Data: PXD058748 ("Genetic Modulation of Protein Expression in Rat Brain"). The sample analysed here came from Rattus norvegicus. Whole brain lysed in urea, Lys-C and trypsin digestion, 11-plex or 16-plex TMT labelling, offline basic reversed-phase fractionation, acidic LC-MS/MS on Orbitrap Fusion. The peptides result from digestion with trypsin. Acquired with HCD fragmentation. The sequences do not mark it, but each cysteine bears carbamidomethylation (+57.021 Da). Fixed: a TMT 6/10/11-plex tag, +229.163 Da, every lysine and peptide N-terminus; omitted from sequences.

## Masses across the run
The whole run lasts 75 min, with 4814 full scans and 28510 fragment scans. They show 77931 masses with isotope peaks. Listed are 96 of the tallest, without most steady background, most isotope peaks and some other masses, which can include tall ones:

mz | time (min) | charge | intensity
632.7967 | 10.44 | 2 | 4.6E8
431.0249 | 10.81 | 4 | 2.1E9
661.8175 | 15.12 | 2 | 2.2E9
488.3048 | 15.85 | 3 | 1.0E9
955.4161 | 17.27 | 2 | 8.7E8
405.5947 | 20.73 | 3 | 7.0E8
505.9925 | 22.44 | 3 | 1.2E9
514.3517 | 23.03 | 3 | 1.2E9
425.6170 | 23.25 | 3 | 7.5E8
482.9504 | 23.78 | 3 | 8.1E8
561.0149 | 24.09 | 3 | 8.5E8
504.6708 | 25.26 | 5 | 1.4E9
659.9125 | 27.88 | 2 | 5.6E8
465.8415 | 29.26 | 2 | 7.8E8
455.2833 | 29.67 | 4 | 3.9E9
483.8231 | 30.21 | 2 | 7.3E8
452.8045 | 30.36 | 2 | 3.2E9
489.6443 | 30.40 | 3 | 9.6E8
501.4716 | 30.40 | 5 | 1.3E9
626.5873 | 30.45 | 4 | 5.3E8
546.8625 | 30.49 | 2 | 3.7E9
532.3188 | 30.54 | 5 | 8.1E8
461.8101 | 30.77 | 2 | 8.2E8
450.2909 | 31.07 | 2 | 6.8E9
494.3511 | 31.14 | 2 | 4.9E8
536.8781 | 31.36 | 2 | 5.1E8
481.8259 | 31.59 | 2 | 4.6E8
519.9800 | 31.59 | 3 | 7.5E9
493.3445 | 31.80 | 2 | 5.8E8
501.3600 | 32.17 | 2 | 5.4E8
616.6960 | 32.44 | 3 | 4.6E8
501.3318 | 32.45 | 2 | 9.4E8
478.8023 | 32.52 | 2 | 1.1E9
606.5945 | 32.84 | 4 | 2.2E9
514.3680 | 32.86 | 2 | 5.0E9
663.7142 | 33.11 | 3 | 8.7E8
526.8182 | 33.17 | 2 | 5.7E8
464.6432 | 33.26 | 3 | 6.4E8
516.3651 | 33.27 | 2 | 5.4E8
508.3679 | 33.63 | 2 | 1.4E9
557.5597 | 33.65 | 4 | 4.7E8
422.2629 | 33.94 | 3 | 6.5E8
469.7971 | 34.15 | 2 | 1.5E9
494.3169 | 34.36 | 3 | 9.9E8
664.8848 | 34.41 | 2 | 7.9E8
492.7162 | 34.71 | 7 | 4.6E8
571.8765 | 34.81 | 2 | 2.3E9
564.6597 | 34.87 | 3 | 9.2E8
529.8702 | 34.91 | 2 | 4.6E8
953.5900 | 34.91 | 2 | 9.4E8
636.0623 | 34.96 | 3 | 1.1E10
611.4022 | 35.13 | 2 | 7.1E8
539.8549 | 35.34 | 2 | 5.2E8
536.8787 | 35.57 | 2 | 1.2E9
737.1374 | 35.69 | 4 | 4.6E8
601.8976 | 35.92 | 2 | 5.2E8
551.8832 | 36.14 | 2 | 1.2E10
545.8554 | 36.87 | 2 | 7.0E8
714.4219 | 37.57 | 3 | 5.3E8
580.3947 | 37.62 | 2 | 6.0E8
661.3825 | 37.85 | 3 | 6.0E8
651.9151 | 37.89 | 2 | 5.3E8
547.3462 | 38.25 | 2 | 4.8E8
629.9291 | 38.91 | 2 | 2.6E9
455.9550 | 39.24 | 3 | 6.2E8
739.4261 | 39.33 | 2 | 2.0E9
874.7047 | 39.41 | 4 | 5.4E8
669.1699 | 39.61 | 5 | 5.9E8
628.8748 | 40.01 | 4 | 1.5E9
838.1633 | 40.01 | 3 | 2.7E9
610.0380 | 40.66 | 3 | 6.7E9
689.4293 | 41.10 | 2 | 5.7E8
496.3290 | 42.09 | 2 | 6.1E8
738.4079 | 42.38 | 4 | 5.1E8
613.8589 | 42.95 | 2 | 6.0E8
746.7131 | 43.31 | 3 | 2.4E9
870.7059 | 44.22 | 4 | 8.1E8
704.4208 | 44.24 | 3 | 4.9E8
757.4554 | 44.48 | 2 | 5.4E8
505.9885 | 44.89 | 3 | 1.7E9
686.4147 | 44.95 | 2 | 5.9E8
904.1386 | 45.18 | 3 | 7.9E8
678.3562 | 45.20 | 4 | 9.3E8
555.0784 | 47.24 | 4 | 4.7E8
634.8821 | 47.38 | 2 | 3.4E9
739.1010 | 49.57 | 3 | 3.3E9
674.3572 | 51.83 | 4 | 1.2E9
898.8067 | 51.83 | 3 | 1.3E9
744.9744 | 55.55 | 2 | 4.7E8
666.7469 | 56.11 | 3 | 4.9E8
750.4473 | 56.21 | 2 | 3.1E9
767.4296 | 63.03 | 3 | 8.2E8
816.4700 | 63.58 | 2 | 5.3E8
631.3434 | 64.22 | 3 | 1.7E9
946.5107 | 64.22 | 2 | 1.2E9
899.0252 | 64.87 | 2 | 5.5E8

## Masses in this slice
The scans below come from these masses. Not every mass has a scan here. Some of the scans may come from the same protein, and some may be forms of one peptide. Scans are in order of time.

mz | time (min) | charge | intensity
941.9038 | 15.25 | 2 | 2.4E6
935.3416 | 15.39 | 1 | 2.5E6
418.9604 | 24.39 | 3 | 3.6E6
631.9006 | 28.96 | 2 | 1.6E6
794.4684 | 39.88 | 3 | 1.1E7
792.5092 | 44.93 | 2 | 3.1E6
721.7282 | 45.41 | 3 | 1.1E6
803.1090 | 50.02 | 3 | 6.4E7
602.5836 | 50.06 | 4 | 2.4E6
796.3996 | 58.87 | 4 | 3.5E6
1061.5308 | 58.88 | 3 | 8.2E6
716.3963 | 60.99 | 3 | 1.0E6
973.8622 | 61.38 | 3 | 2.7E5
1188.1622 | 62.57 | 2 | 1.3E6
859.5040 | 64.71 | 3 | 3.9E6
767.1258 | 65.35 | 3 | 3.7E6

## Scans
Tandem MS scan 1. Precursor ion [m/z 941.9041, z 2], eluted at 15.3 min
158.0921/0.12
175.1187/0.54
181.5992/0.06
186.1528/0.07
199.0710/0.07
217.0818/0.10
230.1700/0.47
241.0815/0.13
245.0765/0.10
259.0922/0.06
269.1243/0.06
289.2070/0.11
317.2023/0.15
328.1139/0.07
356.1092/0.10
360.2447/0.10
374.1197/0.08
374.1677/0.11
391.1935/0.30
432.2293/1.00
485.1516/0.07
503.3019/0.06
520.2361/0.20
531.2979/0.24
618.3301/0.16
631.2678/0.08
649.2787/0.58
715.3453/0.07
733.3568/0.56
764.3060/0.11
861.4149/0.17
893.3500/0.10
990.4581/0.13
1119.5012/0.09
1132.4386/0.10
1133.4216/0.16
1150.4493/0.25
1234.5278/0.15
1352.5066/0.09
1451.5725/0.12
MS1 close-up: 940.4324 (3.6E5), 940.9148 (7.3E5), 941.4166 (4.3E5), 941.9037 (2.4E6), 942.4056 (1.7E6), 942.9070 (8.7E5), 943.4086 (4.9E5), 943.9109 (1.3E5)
Suggested sequence: SDVSDQEEDEESER - almost certain
Source protein: Pericentriolar material 1 (Pcm1, A0A8I5ZUW5)
Fragment assignments: 175.1187: y1; 391.1935: y3; 520.2361: y4; 649.2787: y5; 764.3060: y6; 893.3500: y7; 1150.4493: y9; 1352.5066: y11; 1451.5725: y12; 317.2023: b1; 432.2293: b2; 531.2979: b3; 618.3301: b4; 733.3568: b5; 861.4149: b6; 990.4581: b7; 1119.5012: b8; 1234.5278: b9; 158.0921: y1-17; 374.1677: y3-17; 631.2678: y5-18; 1132.4386: y9-18; 1133.4216: y9-17; 715.3453: b5-18; 289.2070: a1; 503.3019: a3; 199.0710: ES-18 internal; 217.0818: ES internal; 241.0815: EE-18 internal; 245.0765: ED internal; 259.0922: EE internal; 356.1092: EED-18 internal; 374.1197: EED internal; 230.1700: whole tag

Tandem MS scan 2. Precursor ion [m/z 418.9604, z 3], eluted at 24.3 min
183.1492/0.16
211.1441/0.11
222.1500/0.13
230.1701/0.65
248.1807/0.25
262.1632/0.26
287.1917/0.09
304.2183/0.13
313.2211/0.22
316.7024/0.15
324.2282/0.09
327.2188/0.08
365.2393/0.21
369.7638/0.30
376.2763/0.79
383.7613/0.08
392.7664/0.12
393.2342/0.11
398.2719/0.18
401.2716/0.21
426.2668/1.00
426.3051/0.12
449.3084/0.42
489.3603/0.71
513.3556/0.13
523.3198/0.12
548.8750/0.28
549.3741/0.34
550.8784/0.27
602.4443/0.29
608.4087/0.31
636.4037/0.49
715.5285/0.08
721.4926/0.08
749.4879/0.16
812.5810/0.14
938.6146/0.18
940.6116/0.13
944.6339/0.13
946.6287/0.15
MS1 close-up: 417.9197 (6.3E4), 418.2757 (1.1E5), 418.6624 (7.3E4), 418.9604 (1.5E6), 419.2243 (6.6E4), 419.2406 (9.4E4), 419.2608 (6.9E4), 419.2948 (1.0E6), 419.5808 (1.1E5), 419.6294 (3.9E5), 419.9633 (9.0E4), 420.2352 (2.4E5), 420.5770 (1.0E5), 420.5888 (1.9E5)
Suggested sequence: GRPLLLK - almost certain
Source protein: Semaphorin-4G (Sema4g, A6JHH1)
Fragment assignments: 376.2763: y1; 489.3603: y2; 602.4443: y3; 715.5285: y4; 812.5810: y5; 287.1917: b1; 222.1500: b2^2; 327.2188: b4^2; 383.7613: b5^2; 426.2668: b2-17; 523.3198: b3-17; 262.1632: b3-17^2; 636.4037: b4-17; 749.4879: b5-17; 183.1492: PL-28 internal; 211.1441: PL internal; 324.2282: PLL internal; 230.1701: whole tag

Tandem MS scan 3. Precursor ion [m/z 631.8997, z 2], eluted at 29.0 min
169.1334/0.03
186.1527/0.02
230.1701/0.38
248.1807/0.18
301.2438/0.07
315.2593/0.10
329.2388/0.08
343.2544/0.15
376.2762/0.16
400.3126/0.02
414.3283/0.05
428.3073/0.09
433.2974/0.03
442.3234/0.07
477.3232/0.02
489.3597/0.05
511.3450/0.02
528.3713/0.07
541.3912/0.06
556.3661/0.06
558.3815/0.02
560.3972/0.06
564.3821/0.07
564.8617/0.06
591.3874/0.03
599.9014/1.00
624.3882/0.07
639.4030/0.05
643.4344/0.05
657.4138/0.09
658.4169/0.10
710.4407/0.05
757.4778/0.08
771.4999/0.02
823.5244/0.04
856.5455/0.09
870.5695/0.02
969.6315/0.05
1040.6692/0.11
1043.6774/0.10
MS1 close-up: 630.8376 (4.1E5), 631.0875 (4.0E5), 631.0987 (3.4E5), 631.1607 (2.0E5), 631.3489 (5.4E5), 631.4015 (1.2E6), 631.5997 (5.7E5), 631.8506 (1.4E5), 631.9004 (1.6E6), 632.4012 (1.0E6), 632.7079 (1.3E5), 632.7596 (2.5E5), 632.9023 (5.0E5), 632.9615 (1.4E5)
Suggested sequence: LVNM(ox)ALK - almost certain
Source protein: Dehydrogenase/reductase SDR family member 4 (Dhrs4, Q8VID1)
Fragment assignments: 376.2762: y1; 489.3597: y2; 560.3972: y3; 343.2544: b1; 442.3234: b2; 556.3661: b3; 643.4344: y4-64; 757.4778: y5-64; 856.5455: y6-64; 639.4030: b4-64; 710.4407: b5-64; 823.5244: b6-64; 315.2593: a1; 414.3283: a2; 528.3713: a3; 599.9014: precursor-64^2; 230.1701: whole tag

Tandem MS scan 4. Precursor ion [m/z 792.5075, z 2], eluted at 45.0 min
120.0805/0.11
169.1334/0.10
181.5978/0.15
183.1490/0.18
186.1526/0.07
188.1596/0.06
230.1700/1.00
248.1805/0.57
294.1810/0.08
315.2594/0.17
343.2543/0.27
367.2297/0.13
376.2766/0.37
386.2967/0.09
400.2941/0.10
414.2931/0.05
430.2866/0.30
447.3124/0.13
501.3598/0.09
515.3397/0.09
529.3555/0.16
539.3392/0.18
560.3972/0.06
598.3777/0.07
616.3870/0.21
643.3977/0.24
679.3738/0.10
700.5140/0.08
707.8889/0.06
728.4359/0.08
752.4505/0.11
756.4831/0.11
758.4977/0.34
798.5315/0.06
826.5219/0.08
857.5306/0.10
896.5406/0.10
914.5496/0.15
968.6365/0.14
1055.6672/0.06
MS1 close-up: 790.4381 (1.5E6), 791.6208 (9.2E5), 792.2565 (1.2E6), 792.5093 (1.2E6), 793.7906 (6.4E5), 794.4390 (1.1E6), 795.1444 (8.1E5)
Suggested sequence: LSVSPLPTLAK - almost certain
Source protein: Plexin-B2 (Plxnb2, A6K7K6)
Fragment assignments: 376.2766: y1; 447.3124: y2; 560.3972: y3; 758.4977: y5; 968.6365: y7; 1055.6672: y8; 343.2543: b1; 430.2866: b2; 529.3555: b3; 616.3870: b4; 826.5219: b6; 598.3777: b4-18; 315.2594: a1; 501.3598: a3; 798.5315: a6; 230.1700: whole tag

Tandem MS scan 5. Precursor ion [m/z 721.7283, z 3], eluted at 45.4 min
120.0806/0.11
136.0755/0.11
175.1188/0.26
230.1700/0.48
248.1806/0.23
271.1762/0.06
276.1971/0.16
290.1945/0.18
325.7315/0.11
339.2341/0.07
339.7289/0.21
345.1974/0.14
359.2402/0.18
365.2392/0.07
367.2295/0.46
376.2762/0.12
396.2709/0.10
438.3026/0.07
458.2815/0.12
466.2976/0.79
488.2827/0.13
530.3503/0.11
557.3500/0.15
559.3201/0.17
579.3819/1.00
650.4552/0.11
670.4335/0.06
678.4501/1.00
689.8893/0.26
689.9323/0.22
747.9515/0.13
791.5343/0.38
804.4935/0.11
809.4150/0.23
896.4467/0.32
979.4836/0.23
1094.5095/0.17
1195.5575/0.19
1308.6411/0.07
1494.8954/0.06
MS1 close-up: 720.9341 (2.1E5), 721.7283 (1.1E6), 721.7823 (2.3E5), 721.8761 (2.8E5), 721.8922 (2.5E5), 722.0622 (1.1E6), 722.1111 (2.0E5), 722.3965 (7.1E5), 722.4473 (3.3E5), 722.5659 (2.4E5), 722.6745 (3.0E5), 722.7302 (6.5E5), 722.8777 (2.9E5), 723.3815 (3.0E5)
Suggested sequence: HVLVILTDM(ox)SSYAEALR - almost certain
Source protein: V-type proton ATPase subunit B, brain isoform (Atp6v1b2, P62815)
Fragment assignments: 175.1188: y1; 359.2402: y3; 488.2827: y4; 559.3201: y5; 809.4150: y7; 896.4467: y8; 367.2295: b1; 466.2976: b2; 579.3819: b3; 290.1945: b3^2; 678.4501: b4; 339.7289: b4^2; 791.5343: b5; 396.2709: b5^2; 271.1762: y2-17; 979.4836: y9-64; 1094.5095: y10-64; 1195.5575: y11-64; 1308.6411: y12-64; 339.2341: a1; 438.3026: a2; 650.4552: a4; 136.0755: imm(Y); 230.1700: whole tag

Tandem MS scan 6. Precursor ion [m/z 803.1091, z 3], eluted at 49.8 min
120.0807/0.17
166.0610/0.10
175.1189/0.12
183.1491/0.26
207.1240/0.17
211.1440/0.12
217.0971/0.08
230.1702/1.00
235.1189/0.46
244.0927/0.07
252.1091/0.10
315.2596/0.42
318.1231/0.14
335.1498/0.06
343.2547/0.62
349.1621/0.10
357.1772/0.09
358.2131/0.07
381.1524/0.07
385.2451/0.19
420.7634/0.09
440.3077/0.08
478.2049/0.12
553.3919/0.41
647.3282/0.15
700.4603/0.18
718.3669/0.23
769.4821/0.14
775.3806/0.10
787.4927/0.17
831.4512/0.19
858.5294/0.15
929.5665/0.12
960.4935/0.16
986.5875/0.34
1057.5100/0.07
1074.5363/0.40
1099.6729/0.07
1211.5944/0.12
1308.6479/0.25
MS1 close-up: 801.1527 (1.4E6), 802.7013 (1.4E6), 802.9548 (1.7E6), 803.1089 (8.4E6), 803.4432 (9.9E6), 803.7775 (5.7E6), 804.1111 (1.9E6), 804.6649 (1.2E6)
Suggested sequence: IPIFSAAGLPHNEIAAQICR - almost certain
Source protein: V-type proton ATPase subunit B, brain isoform (Atp6v1b2, P62815)
Fragment assignments: 175.1189: y1; 335.1498: y2; 647.3282: y5; 718.3669: y6; 831.4512: y7; 960.4935: y8; 1074.5363: y9; 1211.5944: y10; 1308.6479: y11; 343.2547: b1; 440.3077: b2; 553.3919: b3; 700.4603: b4; 787.4927: b5; 858.5294: b6; 929.5665: b7; 986.5875: b8; 1099.6729: b9; 318.1231: y2-17; 1057.5100: y9-17; 769.4821: b5-18; 315.2596: a1; 183.1491: PI-28 internal; 207.1240: PH-28 internal; 211.1440: PI internal; 235.1189: PH internal; 244.0927: NE internal; 252.1091: HN internal; 349.1621: PHN internal; 357.1772: NEI internal; 358.2131: PIF internal; 381.1524: HNE internal; 478.2049: PHNE internal; 120.0807: imm(F); 230.1702: whole tag

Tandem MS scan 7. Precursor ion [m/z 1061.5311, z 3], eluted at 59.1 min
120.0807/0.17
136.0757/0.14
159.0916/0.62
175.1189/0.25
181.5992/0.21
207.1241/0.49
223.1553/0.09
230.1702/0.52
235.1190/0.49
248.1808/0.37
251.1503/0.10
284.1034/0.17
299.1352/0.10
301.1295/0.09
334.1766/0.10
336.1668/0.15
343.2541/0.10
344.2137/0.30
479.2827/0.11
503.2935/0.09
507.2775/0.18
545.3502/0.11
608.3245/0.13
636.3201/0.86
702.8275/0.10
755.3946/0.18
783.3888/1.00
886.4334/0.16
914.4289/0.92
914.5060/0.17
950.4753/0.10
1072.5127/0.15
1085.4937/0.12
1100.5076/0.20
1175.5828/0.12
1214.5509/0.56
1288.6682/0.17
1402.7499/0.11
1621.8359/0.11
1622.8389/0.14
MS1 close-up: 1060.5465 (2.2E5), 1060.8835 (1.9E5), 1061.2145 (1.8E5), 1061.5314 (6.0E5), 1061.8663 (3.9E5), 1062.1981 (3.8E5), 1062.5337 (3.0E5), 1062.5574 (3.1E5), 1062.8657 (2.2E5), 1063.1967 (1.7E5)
Suggested sequence: NYEFMWNPHLGYILTCPSNLGTGLR - almost certain
Source protein: Creatine kinase B-type (Ckb, P07335)
Fragment assignments: 175.1189: y1; 503.2935: y5; 914.5060: y9; 1175.5828: y11; 1288.6682: y12; 1621.8359: y15; 344.2137: b1; 507.2775: b2; 636.3201: b3; 783.3888: b4; 914.4289: b5; 1100.5076: b6; 1214.5509: b7; 479.2827: a2; 608.3245: a3; 755.3946: a4; 886.4334: a5; 1072.5127: a6; 207.1241: PH-28 internal; 223.1553: HL-28 internal; 235.1190: PH internal; 251.1503: HL internal; 299.1352: PSN internal; 301.1295: WN internal; 334.1766: LGY internal; 120.0807: imm(F); 136.0757: imm(Y); 159.0916: imm(W); 230.1702: whole tag; 1622.8389: y15 isotope

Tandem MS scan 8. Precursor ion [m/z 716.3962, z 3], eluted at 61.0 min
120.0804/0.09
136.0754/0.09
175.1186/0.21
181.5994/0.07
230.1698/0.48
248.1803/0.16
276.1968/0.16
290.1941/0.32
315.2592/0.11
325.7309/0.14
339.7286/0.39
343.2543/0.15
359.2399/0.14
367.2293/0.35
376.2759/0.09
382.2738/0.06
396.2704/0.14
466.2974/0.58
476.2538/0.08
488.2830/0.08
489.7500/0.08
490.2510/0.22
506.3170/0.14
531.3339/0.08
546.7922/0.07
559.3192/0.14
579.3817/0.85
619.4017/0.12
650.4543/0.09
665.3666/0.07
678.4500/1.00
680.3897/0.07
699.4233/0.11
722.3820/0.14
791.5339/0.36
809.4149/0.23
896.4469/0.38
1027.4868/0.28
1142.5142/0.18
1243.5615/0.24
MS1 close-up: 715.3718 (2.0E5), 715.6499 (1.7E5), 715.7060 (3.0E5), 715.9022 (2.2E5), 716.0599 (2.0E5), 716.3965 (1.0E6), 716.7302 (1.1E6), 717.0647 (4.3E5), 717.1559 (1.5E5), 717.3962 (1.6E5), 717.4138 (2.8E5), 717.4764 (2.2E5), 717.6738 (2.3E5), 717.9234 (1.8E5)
Against scan 5, this peptide measures about 16.00 Da lighter. The peaks in common include that scan's b5, b5^2, y1, y3, y4, y5, y7 and y8.
Suggested sequence: HVLVILTDMSSYAEALR - almost certain
Source protein: V-type proton ATPase subunit B, brain isoform (Atp6v1b2, P62815)
Fragment assignments: 175.1186: y1; 359.2399: y3; 488.2830: y4; 559.3192: y5; 722.3820: y6; 809.4149: y7; 896.4469: y8; 1027.4868: y9; 1142.5142: y10; 1243.5615: y11; 367.2293: b1; 466.2974: b2; 579.3817: b3; 290.1941: b3^2; 678.4500: b4; 339.7286: b4^2; 791.5339: b5; 396.2704: b5^2; 650.4543: a4; 136.0754: imm(Y); 230.1698: whole tag

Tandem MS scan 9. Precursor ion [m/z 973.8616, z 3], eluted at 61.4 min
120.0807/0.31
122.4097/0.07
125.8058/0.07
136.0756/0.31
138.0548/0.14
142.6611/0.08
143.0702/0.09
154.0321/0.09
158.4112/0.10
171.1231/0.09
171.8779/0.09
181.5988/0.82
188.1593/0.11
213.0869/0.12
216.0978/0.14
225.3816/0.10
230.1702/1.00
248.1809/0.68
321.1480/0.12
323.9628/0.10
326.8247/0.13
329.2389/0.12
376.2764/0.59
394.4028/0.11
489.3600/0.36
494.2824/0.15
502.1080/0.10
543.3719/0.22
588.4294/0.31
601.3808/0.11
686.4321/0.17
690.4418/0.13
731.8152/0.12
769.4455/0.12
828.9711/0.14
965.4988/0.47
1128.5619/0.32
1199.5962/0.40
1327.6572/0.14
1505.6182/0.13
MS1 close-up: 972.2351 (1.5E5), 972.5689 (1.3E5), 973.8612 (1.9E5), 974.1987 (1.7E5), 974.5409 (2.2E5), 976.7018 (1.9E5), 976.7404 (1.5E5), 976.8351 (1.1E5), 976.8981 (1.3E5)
Suggested sequence: VLTFCDYAQNTFQVTTGGVVLK - highly likely
Source protein: Complement C1q subcomponent subunit B (C1qb, P31721)
Fragment assignments: 376.2764: y1; 489.3600: y2; 588.4294: y3; 329.2389: b1; 543.3719: b3; 690.4418: b4; 965.4988: b6; 1128.5619: b7; 1199.5962: b8; 1327.6572: b9; 216.0978: NT internal; 120.0807: imm(F); 136.0756: imm(Y); 230.1702: whole tag

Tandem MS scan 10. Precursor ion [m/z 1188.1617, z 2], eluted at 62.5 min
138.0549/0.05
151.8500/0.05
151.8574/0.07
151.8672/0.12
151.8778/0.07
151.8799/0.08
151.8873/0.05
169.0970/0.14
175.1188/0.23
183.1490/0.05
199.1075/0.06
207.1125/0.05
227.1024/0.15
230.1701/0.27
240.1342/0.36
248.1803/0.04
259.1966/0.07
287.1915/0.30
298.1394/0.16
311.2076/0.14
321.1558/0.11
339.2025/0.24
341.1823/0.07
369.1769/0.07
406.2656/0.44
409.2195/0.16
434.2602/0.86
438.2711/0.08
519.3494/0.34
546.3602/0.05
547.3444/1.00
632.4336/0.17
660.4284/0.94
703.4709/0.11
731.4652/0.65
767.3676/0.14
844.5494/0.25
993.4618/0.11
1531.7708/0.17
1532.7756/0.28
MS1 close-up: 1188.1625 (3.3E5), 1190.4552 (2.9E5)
Suggested sequence: GFLLALPAAVVTPEAASEAYR - almost certain
Source protein: Phosphatidylinositol 3-kinase regulatory subunit beta (Pik3r2, Q63788)
Fragment assignments: 175.1188: y1; 409.2195: y3; 767.3676: y7; 993.4618: y9; 1531.7708: y15; 287.1915: b1; 434.2602: b2; 547.3444: b3; 660.4284: b4; 731.4652: b5; 844.5494: b6; 321.1558: y2-17; 259.1966: a1; 406.2656: a2; 519.3494: a3; 632.4336: a4; 703.4709: a5; 169.0970: PA internal; 199.1075: TP internal; 227.1024: PE internal; 240.1342: PAA internal; 298.1394: PEA internal; 339.2025: PAAV internal; 369.1769: PEAA internal; 438.2711: PAAVV internal; 230.1701: whole tag; 1532.7756: y15 isotope

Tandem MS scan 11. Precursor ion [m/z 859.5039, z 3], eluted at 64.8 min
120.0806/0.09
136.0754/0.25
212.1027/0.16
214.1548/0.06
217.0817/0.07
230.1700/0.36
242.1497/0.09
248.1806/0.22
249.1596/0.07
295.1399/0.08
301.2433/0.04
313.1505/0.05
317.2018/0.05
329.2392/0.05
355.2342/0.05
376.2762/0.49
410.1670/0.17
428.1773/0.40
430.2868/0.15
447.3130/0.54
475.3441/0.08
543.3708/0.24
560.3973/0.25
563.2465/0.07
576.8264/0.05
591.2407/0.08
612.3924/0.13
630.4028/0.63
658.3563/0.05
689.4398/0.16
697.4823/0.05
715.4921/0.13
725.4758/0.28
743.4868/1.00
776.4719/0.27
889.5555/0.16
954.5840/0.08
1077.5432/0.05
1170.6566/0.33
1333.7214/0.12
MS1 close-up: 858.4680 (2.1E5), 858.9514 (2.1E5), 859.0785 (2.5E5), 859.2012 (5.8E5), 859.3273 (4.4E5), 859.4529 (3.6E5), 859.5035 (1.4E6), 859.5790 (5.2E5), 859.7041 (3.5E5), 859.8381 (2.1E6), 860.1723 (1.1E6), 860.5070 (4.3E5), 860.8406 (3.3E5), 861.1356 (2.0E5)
Suggested sequence: SLLSLPNTDYIQLLSEIAK - almost certain
Source protein: Interferon-inducible double-stranded RNA-dependent protein kinase activator A (Prkra, Q4V8C7)
Fragment assignments: 376.2762: y1; 447.3130: y2; 560.3973: y3; 689.4398: y4; 776.4719: y5; 889.5555: y6; 317.2018: b1; 430.2868: b2; 543.3708: b3; 630.4028: b4; 743.4868: b5; 954.5840: b7; 1170.6566: b9; 1333.7214: b10; 612.3924: b4-18; 725.4758: b5-18; 715.4921: a5; 212.1027: PN internal; 214.1548: IQ-28 internal; 217.0817: TD internal; 242.1497: IQ internal; 295.1399: PNT-18 internal; 313.1505: PNT internal; 355.2342: IQL internal; 428.1773: PNTD internal; 591.2407: PNTDY internal; 136.0754: imm(Y); 230.1700: whole tag

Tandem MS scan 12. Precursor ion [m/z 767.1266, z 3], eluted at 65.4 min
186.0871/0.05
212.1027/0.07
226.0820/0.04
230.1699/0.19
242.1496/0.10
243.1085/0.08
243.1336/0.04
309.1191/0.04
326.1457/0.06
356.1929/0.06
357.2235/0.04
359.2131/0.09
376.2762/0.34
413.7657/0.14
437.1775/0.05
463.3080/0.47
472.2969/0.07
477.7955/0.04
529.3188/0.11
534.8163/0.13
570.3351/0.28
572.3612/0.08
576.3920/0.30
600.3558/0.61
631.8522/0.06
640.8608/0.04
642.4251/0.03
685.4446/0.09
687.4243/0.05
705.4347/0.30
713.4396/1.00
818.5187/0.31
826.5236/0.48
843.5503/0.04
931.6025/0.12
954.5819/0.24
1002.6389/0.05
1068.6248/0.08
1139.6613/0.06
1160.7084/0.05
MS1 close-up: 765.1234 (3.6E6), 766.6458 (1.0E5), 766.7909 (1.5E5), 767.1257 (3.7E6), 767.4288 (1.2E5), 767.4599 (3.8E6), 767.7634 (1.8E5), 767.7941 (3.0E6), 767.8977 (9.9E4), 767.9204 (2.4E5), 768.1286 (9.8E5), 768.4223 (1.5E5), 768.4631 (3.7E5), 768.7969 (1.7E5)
Suggested sequence: EIGAILQNAGTAILELSK - almost certain
Source protein: Mediator of RNA polymerase II transcription subunit 11 (RGD1563202_predicted, A6HG49)
Fragment assignments: 376.2762: y1; 463.3080: y2; 576.3920: y3; 705.4347: y4; 818.5187: y5; 931.6025: y6; 1002.6389: y7; 1160.7084: y9; 359.2131: b1; 472.2969: b2; 529.3188: b3; 600.3558: b4; 713.4396: b5; 826.5236: b6; 954.5819: b7; 1068.6248: b8; 1139.6613: b9; 687.4243: y4-18; 572.3612: a4; 685.4446: a5; 186.0871: NA internal; 242.1496: LQ internal; 243.1085: QN internal; 243.1336: LE internal; 356.1929: LQN internal; 230.1699: whole tag

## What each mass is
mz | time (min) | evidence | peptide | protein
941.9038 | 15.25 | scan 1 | SDVSDQEEDEESER | Pcm1
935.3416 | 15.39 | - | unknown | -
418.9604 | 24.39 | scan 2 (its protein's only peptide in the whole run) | GRPLLLK | Sema4g (rests on one peptide)
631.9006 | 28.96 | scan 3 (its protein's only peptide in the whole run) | LVNM(ox)ALK | Dhrs4 (rests on one peptide)
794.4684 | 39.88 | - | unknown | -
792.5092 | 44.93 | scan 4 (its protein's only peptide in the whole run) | LSVSPLPTLAK | Plxnb2 (rests on one peptide)
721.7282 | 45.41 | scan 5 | HVLVILTDM(ox)SSYAEALR | Atp6v1b2
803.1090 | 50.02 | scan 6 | IPIFSAAGLPHNEIAAQICR | Atp6v1b2
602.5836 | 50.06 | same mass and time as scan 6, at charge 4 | IPIFSAAGLPHNEIAAQICR | Atp6v1b2
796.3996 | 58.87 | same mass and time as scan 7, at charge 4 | NYEFMWNPHLGYILTCPSNLGTGLR | Ckb
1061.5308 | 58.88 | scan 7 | NYEFMWNPHLGYILTCPSNLGTGLR | Ckb
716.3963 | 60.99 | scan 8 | HVLVILTDMSSYAEALR | Atp6v1b2
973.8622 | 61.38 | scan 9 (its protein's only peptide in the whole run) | VLTFCDYAQNTFQVTTGGVVLK | C1qb (rests on one peptide)
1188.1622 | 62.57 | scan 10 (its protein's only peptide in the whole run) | GFLLALPAAVVTPEAASEAYR | Pik3r2 (rests on one peptide)
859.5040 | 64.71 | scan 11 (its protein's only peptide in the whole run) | SLLSLPNTDYIQLLSEIAK | Prkra (rests on one peptide)
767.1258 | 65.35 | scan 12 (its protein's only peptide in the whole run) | EIGAILQNAGTAILELSK | Mediator of RNA polymerase II transcription subunit 11 (A6HG49) (rests on one peptide)

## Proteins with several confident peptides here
- Scans 5, 6 and 8: 2 peptides of V-type proton ATPase subunit B, brain isoform (Atp6v1b2, P62815). These scans cover residues 189-208 and 292-308 of its 511 residues.